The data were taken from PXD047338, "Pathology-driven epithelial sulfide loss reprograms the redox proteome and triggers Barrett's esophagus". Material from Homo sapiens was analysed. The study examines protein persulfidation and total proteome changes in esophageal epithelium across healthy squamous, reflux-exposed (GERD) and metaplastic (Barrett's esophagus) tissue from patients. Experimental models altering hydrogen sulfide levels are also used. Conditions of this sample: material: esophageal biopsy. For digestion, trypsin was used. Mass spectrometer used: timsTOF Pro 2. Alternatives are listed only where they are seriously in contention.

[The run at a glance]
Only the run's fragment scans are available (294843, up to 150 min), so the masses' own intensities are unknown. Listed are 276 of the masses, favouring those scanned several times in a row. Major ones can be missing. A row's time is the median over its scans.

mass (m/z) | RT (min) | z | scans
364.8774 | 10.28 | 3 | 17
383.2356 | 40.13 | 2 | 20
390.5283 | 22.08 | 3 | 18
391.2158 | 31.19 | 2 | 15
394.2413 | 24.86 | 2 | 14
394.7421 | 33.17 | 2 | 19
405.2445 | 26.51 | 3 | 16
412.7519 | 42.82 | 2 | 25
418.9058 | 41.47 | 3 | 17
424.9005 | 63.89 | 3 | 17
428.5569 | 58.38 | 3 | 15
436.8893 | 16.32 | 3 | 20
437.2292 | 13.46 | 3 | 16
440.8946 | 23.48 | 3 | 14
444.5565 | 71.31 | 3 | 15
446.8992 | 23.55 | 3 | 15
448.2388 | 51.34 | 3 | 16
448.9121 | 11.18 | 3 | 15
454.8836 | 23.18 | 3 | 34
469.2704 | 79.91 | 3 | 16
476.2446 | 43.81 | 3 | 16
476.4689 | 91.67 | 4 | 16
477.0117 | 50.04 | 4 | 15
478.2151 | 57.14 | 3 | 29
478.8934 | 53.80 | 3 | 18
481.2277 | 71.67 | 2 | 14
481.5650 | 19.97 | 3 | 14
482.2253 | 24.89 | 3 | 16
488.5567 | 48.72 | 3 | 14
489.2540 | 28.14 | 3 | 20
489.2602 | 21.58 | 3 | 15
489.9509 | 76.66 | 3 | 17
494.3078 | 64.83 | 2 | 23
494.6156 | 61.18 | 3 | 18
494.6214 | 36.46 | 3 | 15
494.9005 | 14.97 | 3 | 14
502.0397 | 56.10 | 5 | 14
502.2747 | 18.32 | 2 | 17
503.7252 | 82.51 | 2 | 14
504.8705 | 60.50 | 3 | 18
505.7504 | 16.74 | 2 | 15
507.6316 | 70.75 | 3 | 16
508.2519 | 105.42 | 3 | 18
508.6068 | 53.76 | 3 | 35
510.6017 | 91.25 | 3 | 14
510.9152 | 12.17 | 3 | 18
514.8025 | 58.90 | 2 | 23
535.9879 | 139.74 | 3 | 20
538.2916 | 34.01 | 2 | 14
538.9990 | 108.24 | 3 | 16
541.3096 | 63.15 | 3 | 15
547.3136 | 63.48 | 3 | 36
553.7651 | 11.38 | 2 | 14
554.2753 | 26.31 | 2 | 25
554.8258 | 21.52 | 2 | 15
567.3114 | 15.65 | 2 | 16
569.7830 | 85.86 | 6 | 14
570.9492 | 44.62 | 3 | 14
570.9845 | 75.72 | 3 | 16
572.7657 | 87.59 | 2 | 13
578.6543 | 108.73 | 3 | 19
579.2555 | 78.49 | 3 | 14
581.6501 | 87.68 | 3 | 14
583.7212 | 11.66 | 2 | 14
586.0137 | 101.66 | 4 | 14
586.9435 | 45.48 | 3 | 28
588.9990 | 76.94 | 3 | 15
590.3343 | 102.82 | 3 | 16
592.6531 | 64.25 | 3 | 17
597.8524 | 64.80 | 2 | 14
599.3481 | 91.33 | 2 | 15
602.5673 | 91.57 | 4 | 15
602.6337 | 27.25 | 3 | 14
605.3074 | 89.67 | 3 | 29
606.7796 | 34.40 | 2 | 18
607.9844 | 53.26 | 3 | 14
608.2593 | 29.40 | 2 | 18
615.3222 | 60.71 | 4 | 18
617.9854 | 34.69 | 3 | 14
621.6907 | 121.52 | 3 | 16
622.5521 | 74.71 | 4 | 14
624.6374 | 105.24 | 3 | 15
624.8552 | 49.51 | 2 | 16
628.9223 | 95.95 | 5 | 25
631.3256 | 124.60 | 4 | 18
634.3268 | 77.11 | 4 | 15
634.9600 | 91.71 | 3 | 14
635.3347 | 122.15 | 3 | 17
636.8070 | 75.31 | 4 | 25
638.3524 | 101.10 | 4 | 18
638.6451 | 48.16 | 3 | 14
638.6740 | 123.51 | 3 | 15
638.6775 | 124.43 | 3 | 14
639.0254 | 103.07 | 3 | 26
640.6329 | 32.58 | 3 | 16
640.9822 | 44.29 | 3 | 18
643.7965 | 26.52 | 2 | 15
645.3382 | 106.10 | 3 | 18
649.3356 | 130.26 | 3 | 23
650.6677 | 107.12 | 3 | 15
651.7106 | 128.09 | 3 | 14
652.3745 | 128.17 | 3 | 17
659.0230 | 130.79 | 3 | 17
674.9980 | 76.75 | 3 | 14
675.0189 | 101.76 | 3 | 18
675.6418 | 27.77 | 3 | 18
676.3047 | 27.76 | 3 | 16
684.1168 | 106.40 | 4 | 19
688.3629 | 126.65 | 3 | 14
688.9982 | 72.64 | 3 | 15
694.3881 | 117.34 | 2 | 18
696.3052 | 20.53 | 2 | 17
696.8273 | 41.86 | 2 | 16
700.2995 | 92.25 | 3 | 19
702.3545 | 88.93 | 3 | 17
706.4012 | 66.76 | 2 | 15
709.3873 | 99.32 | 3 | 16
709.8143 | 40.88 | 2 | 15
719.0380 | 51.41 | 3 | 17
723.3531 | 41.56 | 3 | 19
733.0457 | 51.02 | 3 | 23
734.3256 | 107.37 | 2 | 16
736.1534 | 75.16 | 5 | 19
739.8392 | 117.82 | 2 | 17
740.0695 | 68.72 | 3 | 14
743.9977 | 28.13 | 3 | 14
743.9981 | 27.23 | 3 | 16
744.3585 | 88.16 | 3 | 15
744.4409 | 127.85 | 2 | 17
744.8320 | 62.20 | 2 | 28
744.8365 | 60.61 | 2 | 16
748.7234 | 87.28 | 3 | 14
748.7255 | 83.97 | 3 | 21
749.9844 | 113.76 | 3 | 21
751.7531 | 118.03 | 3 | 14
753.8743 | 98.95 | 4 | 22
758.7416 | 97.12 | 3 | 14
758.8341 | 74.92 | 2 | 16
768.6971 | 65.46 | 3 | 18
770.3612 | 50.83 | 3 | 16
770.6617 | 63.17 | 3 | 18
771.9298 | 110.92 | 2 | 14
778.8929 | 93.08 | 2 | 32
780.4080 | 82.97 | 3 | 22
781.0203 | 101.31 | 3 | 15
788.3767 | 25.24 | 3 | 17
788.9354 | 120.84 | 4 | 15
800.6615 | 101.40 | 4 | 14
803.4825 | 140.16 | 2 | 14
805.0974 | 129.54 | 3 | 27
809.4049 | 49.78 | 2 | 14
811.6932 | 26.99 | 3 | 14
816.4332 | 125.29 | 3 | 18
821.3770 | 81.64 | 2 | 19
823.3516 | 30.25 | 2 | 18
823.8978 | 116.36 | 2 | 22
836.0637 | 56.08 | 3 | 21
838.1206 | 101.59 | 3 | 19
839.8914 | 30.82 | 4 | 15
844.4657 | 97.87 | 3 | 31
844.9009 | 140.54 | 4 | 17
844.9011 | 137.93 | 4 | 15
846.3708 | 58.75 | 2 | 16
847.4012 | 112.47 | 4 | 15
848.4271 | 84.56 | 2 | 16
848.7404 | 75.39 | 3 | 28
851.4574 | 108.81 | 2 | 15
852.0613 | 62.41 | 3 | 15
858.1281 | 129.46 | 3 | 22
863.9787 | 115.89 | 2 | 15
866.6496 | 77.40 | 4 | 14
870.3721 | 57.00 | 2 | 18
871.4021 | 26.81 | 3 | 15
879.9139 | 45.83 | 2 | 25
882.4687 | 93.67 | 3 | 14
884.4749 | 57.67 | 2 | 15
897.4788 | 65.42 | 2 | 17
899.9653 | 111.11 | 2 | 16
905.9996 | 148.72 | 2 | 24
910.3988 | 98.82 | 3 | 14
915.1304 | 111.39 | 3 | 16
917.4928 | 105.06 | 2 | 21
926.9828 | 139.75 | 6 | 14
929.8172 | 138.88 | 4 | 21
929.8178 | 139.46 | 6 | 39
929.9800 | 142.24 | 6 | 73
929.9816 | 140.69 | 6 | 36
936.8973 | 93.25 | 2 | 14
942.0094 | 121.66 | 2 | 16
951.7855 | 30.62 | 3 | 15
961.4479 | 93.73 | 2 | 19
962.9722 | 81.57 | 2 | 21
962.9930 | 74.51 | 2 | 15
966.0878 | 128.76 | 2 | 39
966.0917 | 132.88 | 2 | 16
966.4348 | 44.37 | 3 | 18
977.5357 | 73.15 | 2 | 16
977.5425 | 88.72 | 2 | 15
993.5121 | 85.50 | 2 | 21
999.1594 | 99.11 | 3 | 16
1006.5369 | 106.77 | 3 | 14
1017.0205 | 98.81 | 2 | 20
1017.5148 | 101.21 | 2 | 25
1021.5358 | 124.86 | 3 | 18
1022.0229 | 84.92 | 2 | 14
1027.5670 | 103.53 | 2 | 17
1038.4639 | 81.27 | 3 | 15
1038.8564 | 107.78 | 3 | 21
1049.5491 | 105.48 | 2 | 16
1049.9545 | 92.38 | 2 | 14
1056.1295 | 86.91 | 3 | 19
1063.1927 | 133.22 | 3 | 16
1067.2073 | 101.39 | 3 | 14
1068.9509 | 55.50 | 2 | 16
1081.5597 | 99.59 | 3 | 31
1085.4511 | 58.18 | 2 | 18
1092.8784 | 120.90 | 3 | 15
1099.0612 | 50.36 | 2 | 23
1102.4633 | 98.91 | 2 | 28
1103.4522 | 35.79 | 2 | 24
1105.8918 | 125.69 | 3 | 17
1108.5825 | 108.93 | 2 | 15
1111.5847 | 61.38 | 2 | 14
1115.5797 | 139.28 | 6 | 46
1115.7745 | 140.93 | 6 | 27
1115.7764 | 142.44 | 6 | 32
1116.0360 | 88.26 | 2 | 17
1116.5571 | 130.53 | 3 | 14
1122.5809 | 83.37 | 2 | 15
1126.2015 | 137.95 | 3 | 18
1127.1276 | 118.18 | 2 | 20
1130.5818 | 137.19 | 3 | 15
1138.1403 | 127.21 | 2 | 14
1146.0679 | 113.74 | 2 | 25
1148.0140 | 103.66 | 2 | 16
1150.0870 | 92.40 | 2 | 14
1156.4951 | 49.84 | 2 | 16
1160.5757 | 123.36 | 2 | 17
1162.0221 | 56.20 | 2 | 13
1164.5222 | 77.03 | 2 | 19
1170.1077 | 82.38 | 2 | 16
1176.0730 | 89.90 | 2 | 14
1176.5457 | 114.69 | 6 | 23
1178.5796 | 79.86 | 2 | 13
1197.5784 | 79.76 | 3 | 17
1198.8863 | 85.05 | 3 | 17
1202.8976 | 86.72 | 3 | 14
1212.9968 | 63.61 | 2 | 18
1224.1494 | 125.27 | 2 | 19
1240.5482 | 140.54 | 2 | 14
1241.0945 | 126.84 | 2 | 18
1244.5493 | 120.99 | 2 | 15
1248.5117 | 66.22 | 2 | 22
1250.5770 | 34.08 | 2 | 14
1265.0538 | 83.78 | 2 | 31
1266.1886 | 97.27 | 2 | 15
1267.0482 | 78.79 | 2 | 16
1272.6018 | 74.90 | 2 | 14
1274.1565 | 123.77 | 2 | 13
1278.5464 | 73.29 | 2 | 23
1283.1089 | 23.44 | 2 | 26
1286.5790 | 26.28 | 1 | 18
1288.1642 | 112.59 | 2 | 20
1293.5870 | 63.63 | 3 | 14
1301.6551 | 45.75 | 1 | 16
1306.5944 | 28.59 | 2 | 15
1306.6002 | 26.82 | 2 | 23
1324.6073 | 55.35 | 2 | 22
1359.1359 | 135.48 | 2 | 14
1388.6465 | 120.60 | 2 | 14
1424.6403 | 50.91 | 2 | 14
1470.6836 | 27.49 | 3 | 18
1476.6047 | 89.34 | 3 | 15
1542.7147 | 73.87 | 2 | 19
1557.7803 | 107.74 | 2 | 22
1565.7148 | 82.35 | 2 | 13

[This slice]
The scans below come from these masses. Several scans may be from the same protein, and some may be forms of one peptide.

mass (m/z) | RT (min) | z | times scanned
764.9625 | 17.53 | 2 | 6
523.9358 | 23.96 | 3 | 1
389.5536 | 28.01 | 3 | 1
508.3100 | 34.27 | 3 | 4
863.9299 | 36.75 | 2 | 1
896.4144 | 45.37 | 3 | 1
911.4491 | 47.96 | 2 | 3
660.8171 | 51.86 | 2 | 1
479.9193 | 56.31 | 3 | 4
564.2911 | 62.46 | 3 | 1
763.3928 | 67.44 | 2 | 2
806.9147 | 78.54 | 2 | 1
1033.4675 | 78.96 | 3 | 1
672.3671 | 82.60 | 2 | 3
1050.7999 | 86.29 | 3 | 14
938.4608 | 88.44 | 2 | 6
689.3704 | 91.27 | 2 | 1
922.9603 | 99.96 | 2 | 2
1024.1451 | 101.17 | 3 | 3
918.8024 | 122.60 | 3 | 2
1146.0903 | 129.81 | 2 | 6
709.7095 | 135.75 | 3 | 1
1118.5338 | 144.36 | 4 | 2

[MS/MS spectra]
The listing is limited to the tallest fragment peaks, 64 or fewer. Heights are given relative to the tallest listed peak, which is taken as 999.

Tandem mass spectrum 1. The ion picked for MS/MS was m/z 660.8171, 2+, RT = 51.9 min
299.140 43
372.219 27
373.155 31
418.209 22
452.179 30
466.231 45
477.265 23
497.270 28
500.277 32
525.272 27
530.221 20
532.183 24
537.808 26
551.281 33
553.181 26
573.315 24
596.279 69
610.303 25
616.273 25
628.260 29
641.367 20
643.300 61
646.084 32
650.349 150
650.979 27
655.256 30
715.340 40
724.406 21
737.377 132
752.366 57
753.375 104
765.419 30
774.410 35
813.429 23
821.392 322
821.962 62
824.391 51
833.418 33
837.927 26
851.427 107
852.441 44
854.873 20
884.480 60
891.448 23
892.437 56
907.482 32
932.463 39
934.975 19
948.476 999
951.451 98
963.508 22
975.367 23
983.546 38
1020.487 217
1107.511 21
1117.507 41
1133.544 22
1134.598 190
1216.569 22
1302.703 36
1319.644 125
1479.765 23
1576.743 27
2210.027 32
Proposed peptides:
1. EGWPNSPYGVSK - strong
From: Carbonyl reductase [NADPH] 3 (CBR3, O75828)
What each peak is:
650.349 → y6
737.377 → y7
851.427 → y8
948.476 → y9
373.155 → b3
372.219 → y4-H2O
833.418 → y8-H2O
466.231 → y9-NH3^2+
616.273 → PNSPYG internal

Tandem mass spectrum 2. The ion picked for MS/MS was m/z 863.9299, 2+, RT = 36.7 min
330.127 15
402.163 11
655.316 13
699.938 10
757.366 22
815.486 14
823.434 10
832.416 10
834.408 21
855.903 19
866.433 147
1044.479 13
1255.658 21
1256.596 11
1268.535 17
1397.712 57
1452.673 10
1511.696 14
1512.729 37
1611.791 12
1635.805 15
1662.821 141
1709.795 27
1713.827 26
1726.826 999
Proposed peptides:
1. DVDSAYM(+15.99)NKVELQAK - strong
From: Keratin, type II cytoskeletal 3 (KRT3, P12035) (or a close relative), a common contaminant
What each peak is:
815.486 → y7
1397.712 → y12
1512.729 → y13
1611.791 → y14
330.127 → b3
1268.535 → b11
1726.826 → p

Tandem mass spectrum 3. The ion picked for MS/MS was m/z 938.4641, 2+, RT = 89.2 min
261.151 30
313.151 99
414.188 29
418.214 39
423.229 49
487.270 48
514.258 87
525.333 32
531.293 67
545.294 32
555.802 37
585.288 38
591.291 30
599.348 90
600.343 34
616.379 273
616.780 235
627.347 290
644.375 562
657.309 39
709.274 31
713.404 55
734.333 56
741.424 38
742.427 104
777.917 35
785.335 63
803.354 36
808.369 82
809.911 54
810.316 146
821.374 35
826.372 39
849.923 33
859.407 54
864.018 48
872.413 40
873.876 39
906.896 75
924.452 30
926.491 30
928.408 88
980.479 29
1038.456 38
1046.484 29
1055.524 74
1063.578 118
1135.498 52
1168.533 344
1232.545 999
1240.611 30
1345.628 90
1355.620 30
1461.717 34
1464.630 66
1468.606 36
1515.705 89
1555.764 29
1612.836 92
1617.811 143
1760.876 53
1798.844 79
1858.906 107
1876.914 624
Proposed peptides:
1. LFVGNLPPDITEEEM(+15.99)R - strong
From: Non-POU domain-containing octamer-binding protein (NONO, Q15233)
What each peak is:
709.274 → y5
810.316 → y6
1038.456 → y8
1135.498 → y9
1232.545 → y10
616.780 → y10^2+
1345.628 → y11
531.293 → b5
644.375 → b6
741.424 → b7
514.258 → b5-NH3
627.347 → b6-NH3
616.379 → a6

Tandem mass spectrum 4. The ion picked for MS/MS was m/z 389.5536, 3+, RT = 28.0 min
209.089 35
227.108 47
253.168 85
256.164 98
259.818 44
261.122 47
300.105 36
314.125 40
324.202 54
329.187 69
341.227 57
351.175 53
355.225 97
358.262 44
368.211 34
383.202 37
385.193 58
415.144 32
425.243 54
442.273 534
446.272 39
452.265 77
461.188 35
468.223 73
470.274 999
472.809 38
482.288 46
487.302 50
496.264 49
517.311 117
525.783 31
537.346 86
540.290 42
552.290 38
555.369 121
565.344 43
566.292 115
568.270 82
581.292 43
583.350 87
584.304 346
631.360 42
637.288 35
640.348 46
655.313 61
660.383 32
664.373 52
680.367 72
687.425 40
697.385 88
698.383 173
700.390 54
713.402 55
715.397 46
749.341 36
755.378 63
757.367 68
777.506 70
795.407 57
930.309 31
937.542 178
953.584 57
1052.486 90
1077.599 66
Proposed peptides:
1. LRAEIEGVKK plus an aluminium ion in place of three protons (+23.958 Da), site not determined - very weak
From: Keratin, type II cytoskeletal 3 (KRT3, P12035) (or a close relative), a common contaminant, if the peptide is right
What each peak is:
584.304 → y5
697.385 → y6
341.227 → b3
470.274 → b4
583.350 → b5
566.292 → y5-H2O
680.367 → y6-NH3
253.168 → b2-NH3
324.202 → b3-NH3
452.265 → b4-H2O
565.344 → b5-H2O

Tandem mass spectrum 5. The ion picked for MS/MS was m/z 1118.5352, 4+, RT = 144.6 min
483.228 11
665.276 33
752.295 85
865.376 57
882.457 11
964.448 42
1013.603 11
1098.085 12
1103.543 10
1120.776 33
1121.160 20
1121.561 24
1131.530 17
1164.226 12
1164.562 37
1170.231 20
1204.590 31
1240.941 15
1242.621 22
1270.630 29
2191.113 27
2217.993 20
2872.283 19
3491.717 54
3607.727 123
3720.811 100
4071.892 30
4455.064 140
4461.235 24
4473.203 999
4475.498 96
Proposed peptides:
1. VDALIDEIDFLRTLYDAELSQMQSHISDTSVVLSM(+15.99)DNNR as its M+1 isotope - weak
2. VDALIDEIDFLRTLYDAELSQMQ(+0.98)SHISDTSVVLSM(+15.99)DNNR - very weak
3. VDALIDEIDFLRTLYDAELSQ(+0.98)MQSHISDTSVVLSM(+15.99)DNNR - very weak
Either deamidation, or the instrument picked a heavier isotope.
From: Keratin, type II cytoskeletal 3 (KRT3, P12035) (or a close relative), a common contaminant, if the peptide is right
What each peak is for the leading candidate:
665.276 → y5
752.295 → y6
865.376 → y7
964.448 → y8
4071.892 → y35
1131.530 → b10
1103.543 → b19^2+

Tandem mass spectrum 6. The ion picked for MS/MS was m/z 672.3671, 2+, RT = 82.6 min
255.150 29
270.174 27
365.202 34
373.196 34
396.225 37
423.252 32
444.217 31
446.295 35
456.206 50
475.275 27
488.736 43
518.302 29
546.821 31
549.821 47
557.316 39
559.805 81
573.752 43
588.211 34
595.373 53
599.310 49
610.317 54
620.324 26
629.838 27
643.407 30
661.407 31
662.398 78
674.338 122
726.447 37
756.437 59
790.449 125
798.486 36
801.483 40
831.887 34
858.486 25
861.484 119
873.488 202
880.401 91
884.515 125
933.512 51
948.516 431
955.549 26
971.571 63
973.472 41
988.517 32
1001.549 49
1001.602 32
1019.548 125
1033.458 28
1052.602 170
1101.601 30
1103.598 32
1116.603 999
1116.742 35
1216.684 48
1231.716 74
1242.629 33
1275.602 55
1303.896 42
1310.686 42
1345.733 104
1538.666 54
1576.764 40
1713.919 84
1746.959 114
Proposed peptides:
1. LNPASAEIM(+15.99)LLR - very strong
From: Protein Hook homolog 1 (HOOK1, Q9UJC3)
What each peak is:
661.407 → y5
790.449 → y6
861.484 → y7
948.516 → y8
1019.548 → y9
1116.603 → y10
396.225 → b4
726.447 → y6-CH4SO
884.515 → y8-CH4SO
955.549 → y9-CH4SO
1001.549 → y9-H2O
1052.602 → y10-CH4SO
456.206 → PASAE internal

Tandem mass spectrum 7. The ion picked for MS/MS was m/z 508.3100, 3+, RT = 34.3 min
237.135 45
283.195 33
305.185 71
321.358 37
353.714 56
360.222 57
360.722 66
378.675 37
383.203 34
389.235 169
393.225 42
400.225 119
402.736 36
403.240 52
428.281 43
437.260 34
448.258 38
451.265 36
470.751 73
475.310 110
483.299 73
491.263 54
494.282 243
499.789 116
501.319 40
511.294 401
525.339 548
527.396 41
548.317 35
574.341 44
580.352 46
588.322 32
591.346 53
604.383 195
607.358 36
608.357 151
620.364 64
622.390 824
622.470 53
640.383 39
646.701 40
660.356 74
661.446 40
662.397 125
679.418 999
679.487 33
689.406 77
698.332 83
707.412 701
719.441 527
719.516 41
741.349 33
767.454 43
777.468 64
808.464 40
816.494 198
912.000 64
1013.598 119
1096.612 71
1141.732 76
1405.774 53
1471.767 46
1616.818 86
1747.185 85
Proposed peptides:
1. RPEKPVPPPPPIAK - very strong
From: CD2-associated protein (CD2AP, Q9Y5K6)
What each peak is:
428.281 → y4
525.339 → y5
622.390 → y6
719.441 → y7
360.222 → y7^2+
816.494 → y8
383.203 → b3
511.294 → b4
608.357 → b5
707.412 → b6
402.736 → b7^2+
451.265 → b8^2+
499.789 → b9^2+
548.317 → b10^2+
237.135 → b2-NH3
689.406 → b6-H2O
588.322 → b11-NH3^2+
483.299 → a4
580.352 → a5
679.418 → a6

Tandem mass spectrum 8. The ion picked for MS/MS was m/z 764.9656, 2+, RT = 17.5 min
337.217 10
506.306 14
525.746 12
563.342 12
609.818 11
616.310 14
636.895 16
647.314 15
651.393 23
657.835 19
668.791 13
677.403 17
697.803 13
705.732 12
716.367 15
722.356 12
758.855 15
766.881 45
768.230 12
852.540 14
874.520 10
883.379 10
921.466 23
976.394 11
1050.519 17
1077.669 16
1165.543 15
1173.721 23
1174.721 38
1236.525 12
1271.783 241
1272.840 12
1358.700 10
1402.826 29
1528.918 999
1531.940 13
Proposed peptides:
1. (+42.01)-SKPPPKPVKPGQVK - strong
From: Osteoclast-stimulating factor 1 (OSTF1, Q92882)
What each peak is:
852.540 → y8
1077.669 → y10
1174.721 → y11
1271.783 → y12
677.403 → b6
1528.918 → p

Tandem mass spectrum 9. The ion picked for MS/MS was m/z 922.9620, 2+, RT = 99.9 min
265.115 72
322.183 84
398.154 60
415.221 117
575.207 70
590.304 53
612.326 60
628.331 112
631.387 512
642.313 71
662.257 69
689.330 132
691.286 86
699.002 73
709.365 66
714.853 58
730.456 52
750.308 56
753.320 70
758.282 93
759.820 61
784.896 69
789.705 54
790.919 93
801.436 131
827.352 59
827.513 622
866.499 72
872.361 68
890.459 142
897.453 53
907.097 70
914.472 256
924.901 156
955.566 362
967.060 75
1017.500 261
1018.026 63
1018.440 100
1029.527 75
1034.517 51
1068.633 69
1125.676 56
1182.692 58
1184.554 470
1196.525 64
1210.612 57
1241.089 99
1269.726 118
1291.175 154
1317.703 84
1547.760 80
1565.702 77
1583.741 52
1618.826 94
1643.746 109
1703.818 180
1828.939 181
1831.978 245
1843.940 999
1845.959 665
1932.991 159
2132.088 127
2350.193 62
Proposed peptides:
1. TYYM(+15.99)SGGLQPVPIVFR as its M+1 isotope - strong
From: Pyruvate dehydrogenase E1 component subunit beta, mitochondrial (PDHB, P11177)
What each peak is:
322.183 → y2
631.387 → y5
730.456 → y6
827.513 → y7
955.566 → y8
1068.633 → y9
1125.676 → y10
1182.692 → y11
1269.726 → y12
265.115 → b2
575.207 → b4
662.257 → b5
758.282 → b7-H2O
1196.525 → b11-NH3
1843.940 → p

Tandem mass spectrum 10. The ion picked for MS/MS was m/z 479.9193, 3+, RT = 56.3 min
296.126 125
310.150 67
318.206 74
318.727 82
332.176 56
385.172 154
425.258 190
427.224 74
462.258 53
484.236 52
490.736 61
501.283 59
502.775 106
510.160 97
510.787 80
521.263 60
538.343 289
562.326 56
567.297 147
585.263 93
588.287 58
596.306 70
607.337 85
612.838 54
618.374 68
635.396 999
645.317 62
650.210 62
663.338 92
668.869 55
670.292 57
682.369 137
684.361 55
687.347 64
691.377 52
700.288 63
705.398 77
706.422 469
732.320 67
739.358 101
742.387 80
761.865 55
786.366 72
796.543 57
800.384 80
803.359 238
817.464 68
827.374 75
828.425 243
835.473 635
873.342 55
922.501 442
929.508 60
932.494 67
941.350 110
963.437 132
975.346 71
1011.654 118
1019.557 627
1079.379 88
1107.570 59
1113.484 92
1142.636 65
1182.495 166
Proposed peptides:
1. GTM(+15.99)IPSEAPLLHR - very strong
From: Large ribosomal subunit protein uL24m (MRPL24, Q96A35)
What each peak is:
425.258 → y3
538.343 → y4
635.396 → y5
318.206 → y5^2+
706.422 → y6
835.473 → y7
922.501 → y8
1019.557 → y9
732.320 → b7
803.359 → b8
618.374 → y5-NH3
817.464 → y7-H2O
501.283 → y9-H2O^2+
585.263 → b6-H2O
739.358 → b8-CH4SO
385.172 → PSEA internal

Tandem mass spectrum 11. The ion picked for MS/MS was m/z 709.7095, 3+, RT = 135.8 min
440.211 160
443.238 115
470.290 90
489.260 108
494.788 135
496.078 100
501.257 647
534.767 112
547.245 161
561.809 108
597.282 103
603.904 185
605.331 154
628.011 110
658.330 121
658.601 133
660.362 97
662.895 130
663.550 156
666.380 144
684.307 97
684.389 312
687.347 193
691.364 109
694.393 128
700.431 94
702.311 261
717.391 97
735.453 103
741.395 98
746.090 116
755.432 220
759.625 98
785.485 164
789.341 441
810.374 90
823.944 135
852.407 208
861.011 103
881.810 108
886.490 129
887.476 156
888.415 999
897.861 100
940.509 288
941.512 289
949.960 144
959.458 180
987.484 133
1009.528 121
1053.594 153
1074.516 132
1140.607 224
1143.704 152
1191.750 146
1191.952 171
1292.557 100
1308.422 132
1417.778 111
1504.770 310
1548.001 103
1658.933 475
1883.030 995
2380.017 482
Proposed peptides:
1. LSAVEAIANAISVVSSN(+0.98)GPGNR - strong
From: E3 ubiquitin-protein ligase UBR5 (UBR5, O95071)
What each peak is:
443.238 → y4
702.311 → y7
789.341 → y8
888.415 → y9
987.484 → y10
1074.516 → y11
684.389 → b7
755.432 → b8
940.509 → b10
1053.594 → b11
1140.607 → b12
684.307 → y7-H2O
666.380 → b7-H2O
941.512 → b10 13C

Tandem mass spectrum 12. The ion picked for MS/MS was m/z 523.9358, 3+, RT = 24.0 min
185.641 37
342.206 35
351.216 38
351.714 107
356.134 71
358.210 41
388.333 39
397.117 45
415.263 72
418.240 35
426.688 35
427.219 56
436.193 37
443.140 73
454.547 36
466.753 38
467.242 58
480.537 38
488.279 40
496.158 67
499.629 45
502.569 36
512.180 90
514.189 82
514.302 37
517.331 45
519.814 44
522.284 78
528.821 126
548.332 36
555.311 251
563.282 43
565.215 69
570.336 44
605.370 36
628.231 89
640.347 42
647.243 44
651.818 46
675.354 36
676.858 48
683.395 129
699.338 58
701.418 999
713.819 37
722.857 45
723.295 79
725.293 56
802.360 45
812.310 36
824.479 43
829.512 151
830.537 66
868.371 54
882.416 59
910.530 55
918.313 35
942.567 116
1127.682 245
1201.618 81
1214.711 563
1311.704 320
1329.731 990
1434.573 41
Proposed peptides:
1. (-18.01)-EEDSANLKPSELKK - moderate
From: CD2-associated protein (CD2AP, Q9Y5K6), if the peptide is right
What each peak is:
517.331 → y4
701.418 → y6
351.216 → y6^2+
829.512 → y7
415.263 → y7^2+
528.821 → y9^2+
1127.682 → y10
1214.711 → y11
1329.731 → y12
443.140 → b4
628.231 → b6
683.395 → y6-H2O
342.206 → y6-H2O^2+
519.814 → y9-H2O^2+
1311.704 → y12-H2O
496.158 → b5-H2O
723.295 → b7-H2O
426.688 → b8-NH3^2+
427.219 → PSEL internal
555.311 → PSELK internal

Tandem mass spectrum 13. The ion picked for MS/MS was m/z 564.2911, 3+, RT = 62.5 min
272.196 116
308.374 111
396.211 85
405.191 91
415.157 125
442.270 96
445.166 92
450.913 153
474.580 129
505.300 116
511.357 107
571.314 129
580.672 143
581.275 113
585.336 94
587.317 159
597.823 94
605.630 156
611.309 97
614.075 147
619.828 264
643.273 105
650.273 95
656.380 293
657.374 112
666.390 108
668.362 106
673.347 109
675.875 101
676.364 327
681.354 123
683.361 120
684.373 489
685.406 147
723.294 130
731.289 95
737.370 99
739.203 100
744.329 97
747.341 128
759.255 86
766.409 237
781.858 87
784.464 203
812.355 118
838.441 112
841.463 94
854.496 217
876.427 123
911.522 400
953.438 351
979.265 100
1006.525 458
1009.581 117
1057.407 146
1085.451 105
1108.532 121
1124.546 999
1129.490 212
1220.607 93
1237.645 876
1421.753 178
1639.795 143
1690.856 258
Proposed peptides:
1. (-17.03)-QASALIDRPAPHFER - strong
From: Protein 4.1 (EPB41, P11171)
What each peak is:
1124.546 → y9
1237.645 → y10
675.875 → y11^2+
1421.753 → y12
838.441 → b8
1006.525 → b10
1220.607 → y10-NH3
1690.856 → p

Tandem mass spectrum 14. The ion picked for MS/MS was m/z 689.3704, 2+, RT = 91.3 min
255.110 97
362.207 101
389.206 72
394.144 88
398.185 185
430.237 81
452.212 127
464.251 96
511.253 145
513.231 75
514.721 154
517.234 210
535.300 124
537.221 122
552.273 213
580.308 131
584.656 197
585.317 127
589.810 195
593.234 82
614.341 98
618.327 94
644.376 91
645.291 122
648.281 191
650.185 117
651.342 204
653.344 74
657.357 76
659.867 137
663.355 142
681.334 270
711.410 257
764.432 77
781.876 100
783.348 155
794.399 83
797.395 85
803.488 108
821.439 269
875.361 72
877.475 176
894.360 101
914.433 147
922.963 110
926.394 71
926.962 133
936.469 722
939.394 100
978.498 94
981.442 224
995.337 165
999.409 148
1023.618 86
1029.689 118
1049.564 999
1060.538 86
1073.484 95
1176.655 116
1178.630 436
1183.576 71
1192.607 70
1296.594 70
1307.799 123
Proposed peptides:
1. SIQLDGLVW(+3.99)GASK - strong
From: Elongation factor 1-delta (EEF1D, P29692)
What each peak is:
362.207 → y4
552.273 → y5
651.342 → y6
764.432 → y7
821.439 → y8
936.469 → y9
1049.564 → y10
580.308 → y11-H2O^2+

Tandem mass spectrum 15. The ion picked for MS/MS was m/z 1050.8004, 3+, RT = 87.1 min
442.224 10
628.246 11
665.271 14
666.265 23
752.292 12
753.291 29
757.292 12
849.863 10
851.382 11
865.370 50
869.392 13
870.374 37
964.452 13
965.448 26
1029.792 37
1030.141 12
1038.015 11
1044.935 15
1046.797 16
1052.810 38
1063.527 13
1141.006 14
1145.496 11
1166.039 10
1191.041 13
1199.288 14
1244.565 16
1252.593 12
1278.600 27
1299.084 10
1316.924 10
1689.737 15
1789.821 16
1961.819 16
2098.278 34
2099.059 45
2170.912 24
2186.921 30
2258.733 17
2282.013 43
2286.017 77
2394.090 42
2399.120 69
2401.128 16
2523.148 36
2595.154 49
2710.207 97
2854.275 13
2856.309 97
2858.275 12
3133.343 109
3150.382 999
Proposed peptides:
1. TLYDAELSQMQSHIS(+79.97)DTSVVLSM(+15.99)DNNR - very weak
2. TLYDAELSQMQSHISDTS(+79.97)VVLSM(+15.99)DNNR - very weak
3. TLYDAELSQMQS(+79.97)HISDTSVVLSM(+15.99)DNNR - very weak
4. TLYDAELS(+79.97)QMQSHISDTSVVLSM(+15.99)DNNR - very weak
Positional isomers that this scan does not fully resolve.
From: Keratin, type II cytoskeletal 3 (KRT3, P12035) (or a close relative), a common contaminant, if the peptide is right
What each peak is for the leading candidate:
665.271 → y5
752.292 → y6
865.370 → y7
964.452 → y8
1063.527 → y9
2186.921 → b19
2286.017 → b20
2399.120 → b21
2394.090 → y21-CH4SO
1191.041 → b21-H2O^2+
3150.382 → p

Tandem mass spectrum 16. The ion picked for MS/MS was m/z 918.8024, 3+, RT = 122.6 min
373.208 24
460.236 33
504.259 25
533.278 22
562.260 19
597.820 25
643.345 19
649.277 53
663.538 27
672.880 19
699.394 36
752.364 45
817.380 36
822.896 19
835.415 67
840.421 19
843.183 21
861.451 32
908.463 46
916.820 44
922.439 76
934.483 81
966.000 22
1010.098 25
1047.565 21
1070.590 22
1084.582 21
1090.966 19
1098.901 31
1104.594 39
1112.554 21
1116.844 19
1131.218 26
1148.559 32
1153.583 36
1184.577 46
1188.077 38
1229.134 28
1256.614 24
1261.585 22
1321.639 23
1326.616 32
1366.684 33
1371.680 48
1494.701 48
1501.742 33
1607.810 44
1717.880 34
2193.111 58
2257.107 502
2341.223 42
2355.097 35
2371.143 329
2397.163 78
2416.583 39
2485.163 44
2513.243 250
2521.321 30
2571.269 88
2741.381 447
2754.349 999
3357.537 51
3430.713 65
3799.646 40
Proposed peptides:
1. IEDGFSLKEQLQDM(+15.99)GLVDLFSPEK - strong
From: Antithrombin-III (SERPINC1, P01008)
What each peak is:
373.208 → y3
460.236 → y4
835.415 → y7
934.483 → y8
1047.565 → y9
1104.594 → y10
1494.701 → y13
1607.810 → y14
2193.111 → y19
2397.163 → y21
1256.614 → y22^2+
562.260 → b5
649.277 → b6
752.364 → b13^2+
1371.680 → b12-NH3
817.380 → b14-NH3^2+
2754.349 → p

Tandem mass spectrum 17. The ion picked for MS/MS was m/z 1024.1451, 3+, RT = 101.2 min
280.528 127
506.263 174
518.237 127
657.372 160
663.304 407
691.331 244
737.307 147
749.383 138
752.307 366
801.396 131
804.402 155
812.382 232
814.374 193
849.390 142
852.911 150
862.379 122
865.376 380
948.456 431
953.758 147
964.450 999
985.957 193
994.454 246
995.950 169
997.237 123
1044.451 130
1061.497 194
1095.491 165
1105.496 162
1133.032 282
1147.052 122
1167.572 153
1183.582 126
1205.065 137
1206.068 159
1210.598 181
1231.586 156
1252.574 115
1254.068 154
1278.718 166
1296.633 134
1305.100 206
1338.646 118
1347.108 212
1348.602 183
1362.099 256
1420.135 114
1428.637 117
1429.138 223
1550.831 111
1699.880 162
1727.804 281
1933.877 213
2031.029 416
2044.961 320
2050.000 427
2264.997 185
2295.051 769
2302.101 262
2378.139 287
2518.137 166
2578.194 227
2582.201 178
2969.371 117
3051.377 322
Proposed peptides:
1. TLYDAELSQMQSHISDTSVVLSM(+15.99)DNNR - strong
From: Keratin, type II cytoskeletal 3 (KRT3, P12035) (or a close relative), a common contaminant
What each peak is:
518.237 → y4
752.307 → y6
865.376 → y7
964.450 → y8
2264.997 → y20
1133.032 → y20^2+
2378.139 → y21
1254.068 → y22^2+
2578.194 → y23
1347.108 → y24^2+
1428.637 → y25^2+
2969.371 → y26
852.911 → b15^2+
1348.602 → y12-H2O
1420.135 → y25-NH3^2+
995.950 → b18-NH3^2+
2302.101 → b21-NH3
1429.138 → y25^2+ 13C

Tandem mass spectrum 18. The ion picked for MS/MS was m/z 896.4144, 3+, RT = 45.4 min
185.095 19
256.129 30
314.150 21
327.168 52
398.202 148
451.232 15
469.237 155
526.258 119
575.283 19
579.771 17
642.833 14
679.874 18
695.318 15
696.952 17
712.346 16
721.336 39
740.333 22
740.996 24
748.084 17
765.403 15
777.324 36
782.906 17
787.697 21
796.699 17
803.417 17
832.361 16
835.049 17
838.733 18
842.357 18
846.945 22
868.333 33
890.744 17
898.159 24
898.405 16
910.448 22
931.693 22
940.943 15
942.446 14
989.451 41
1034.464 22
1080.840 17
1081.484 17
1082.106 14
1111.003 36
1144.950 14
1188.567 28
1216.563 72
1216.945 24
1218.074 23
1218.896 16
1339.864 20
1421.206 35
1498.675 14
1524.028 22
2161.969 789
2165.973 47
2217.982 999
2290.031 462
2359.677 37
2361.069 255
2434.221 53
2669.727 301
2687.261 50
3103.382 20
Proposed peptides:
1. (+42.01)-AAAAAAGPSPGSGPGDSPEGPEGEAPERR - strong
From: Vacuolar protein sorting-associated protein 51 homolog (VPS51, Q9UID3)
What each peak is:
989.451 → y20^2+
2161.969 → y22
1081.484 → y22^2+
2290.031 → y24
2361.069 → y25
1216.563 → y26^2+
835.049 → y27^3+
185.095 → b2
256.129 → b3
327.168 → b4
398.202 → b5
469.237 → b6
526.258 → b7
451.232 → b6-H2O
890.744 → p-NH3^3+

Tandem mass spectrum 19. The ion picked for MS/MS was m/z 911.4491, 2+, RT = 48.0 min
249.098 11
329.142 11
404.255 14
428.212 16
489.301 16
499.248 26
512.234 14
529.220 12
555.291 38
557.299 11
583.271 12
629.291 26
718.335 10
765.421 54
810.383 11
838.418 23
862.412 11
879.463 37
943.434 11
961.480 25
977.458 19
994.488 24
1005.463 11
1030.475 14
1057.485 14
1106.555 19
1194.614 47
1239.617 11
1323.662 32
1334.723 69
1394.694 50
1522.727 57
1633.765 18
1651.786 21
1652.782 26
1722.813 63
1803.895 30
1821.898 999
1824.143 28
Proposed peptides:
1. VAEQAESIDNPLHEAAK - very strong
From: Osteoclast-stimulating factor 1 (OSTF1, Q92882)
What each peak is:
555.291 → y5
765.421 → y7
879.463 → y8
994.488 → y9
1194.614 → y11
1323.662 → y12
1394.694 → y13
1522.727 → y14
1651.786 → y15
1722.813 → y16
428.212 → b4
499.248 → b5
943.434 → b9
1057.485 → b10
977.458 → y9-NH3
1633.765 → y15-H2O
1821.898 → p
329.142 → AEQ internal
1652.782 → y15 13C

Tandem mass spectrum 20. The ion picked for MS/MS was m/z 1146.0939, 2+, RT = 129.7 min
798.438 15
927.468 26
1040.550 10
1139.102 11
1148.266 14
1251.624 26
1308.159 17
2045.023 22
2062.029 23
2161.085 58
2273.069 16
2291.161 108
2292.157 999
Proposed peptides:
1. VAEGTQVLELPFKGDDITM(+15.99)VL - weak
From: Antithrombin-III (SERPINC1, P01008), if the peptide is right
What each peak is:
1251.624 → y11
798.438 → b8
927.468 → b9
1040.550 → b10

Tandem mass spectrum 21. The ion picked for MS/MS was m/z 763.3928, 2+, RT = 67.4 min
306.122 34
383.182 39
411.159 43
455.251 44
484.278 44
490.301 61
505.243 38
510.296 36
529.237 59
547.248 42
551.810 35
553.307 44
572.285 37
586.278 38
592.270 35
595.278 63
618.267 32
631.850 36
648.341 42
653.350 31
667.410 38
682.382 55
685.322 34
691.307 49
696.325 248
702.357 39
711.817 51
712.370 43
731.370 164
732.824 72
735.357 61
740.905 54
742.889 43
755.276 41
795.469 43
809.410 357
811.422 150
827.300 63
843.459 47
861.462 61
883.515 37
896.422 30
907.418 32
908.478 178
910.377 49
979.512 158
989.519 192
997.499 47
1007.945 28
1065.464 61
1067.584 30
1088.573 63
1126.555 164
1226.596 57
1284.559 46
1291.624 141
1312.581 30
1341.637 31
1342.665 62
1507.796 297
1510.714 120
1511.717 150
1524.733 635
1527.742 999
Proposed peptides:
1. LATNM(+15.99)AVITDFSAR - very strong
From: Vacuolar protein sorting-associated protein 51 homolog (VPS51, Q9UID3)
What each peak is:
595.278 → y5
696.325 → y6
809.410 → y7
908.478 → y8
979.512 → y9
1126.555 → y10
1341.637 → y12
547.248 → b5
529.237 → b5-H2O

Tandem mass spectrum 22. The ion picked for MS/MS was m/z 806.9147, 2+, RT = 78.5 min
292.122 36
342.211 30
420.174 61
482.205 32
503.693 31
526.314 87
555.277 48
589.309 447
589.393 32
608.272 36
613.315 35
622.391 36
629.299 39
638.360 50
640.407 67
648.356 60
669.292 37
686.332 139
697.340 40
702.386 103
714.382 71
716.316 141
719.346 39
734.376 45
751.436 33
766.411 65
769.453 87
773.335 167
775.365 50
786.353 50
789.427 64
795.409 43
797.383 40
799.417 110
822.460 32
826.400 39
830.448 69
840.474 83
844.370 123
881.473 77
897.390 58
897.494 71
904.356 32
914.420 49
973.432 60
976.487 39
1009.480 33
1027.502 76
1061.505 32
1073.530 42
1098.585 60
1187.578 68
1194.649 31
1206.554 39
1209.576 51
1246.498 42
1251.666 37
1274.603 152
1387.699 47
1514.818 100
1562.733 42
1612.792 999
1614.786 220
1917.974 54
Proposed peptides:
1. LQLATLEAGPGAAGAGSE - strong
From: Transmembrane protein 238 (TMEM238, C9JI98)
What each peak is:
420.174 → y5
716.316 → y9
773.335 → y10
844.370 → y11
973.432 → y12
640.407 → b6
769.453 → b7
840.474 → b8
897.494 → b9
622.391 → b6-H2O
751.436 → b7-H2O
822.460 → b8-H2O

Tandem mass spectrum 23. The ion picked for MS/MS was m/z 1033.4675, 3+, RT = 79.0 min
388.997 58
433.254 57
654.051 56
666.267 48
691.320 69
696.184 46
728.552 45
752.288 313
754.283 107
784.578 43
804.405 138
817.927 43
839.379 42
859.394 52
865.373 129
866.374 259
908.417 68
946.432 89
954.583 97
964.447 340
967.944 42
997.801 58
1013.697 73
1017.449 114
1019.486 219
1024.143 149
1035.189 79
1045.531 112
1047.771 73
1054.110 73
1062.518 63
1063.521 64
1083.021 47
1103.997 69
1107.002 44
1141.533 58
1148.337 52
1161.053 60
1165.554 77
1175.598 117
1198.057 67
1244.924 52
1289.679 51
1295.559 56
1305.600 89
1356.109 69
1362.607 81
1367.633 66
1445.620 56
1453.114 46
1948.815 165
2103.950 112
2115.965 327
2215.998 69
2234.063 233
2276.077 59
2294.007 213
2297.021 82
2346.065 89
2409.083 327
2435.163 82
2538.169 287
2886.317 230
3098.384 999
Proposed peptides:
1. (+27.99)-TLYDAELSQMQSHISDTSVVLSM(+15.99)DNNR - very weak
2. TLYDAELSQMQSHISDTS(+27.99)VVLSM(+15.99)DNNR - very weak
3. TLYDAELSQMQSHIS(+27.99)DTSVVLSM(+15.99)DNNR - very weak
4. TLYDAELSQMQSHISDT(+27.99)SVVLSM(+15.99)DNNR - very weak
Positional isomers that this scan does not fully resolve.
From: Keratin, type II cytoskeletal 3 (KRT3, P12035) (or a close relative), a common contaminant, if the peptide is right
What each peak is for the leading candidate:
752.288 → y6
865.373 → y7
964.447 → y8
1063.521 → y9
2234.063 → b20
946.432 → y8-H2O
2215.998 → b20-H2O
1165.554 → b21-NH3^2+
3098.384 → p

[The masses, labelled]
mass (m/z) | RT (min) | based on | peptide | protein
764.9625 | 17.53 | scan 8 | (+42.01)-SKPPPKPVKPGQVK | OSTF1
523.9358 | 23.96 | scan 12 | (-18.01)-EEDSANLKPSELKK (uncertain) | CD2AP, if the peptide is right
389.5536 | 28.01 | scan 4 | LRAEIEGVKK and an aluminium ion in place of three protons (+23.958 Da), position not fixed by the fragments (only a guess) | KRT3 (or a close relative), a contaminant, if the peptide is right
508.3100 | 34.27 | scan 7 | RPEKPVPPPPPIAK | CD2AP
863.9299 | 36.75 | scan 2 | DVDSAYM(+15.99)NKVELQAK | KRT3 (or a close relative), a contaminant
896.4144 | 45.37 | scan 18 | (+42.01)-AAAAAAGPSPGSGPGDSPEGPEGEAPERR | VPS51
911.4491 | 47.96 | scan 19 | VAEQAESIDNPLHEAAK | OSTF1
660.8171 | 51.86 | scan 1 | EGWPNSPYGVSK | CBR3
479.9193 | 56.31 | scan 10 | GTM(+15.99)IPSEAPLLHR | MRPL24
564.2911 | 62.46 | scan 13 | (-17.03)-QASALIDRPAPHFER | EPB41
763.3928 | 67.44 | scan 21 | LATNM(+15.99)AVITDFSAR | VPS51
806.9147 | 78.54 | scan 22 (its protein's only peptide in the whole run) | LQLATLEAGPGAAGAGSE | TMEM238 (rests on one peptide)
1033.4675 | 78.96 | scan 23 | (+27.99)-TLYDAELSQMQSHISDTSVVLSM(+15.99)DNNR (only a guess) | KRT3 (or a close relative), a contaminant, if the peptide is right
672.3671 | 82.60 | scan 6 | LNPASAEIM(+15.99)LLR | HOOK1
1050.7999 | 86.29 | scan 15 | TLYDAELSQMQSHIS(+79.97)DTSVVLSM(+15.99)DNNR (only a guess) | KRT3 (or a close relative), a contaminant, if the peptide is right
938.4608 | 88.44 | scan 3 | LFVGNLPPDITEEEM(+15.99)R | NONO
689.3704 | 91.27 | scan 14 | SIQLDGLVW(+3.99)GASK | EEF1D
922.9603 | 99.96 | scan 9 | TYYM(+15.99)SGGLQPVPIVFR as its M+1 isotope | PDHB
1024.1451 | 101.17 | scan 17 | TLYDAELSQMQSHISDTSVVLSM(+15.99)DNNR | KRT3 (or a close relative), a contaminant
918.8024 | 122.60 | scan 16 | IEDGFSLKEQLQDM(+15.99)GLVDLFSPEK | SERPINC1
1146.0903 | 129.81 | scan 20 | VAEGTQVLELPFKGDDITM(+15.99)VL (uncertain) | SERPINC1, if the peptide is right
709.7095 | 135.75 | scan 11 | LSAVEAIANAISVVSSN(+0.98)GPGNR | UBR5
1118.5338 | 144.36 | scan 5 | VDALIDEIDFLRTLYDAELSQMQSHISDTSVVLSM(+15.99)DNNR as its M+1 isotope (only a guess) | KRT3 (or a close relative), a contaminant, if the peptide is right

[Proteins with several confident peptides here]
- Scans 2 and 17: 2 peptides of Keratin, type II cytoskeletal 3 (KRT3, P12035), a common contaminant. These scans cover residues 310-324 and 337-363 of its 628 residues. Scans 4, 5, 15 and 23 may belong here too.
- Scans 8 and 19: 2 peptides of Osteoclast-stimulating factor 1 (OSTF1, Q92882). These scans cover residues 2-15 and 66-82 of its 214 residues.
- Scans 18 and 21: 2 peptides of Vacuolar protein sorting-associated protein 51 homolog (VPS51, Q9UID3). These scans cover residues 2-30 and 139-152 of its 782 residues.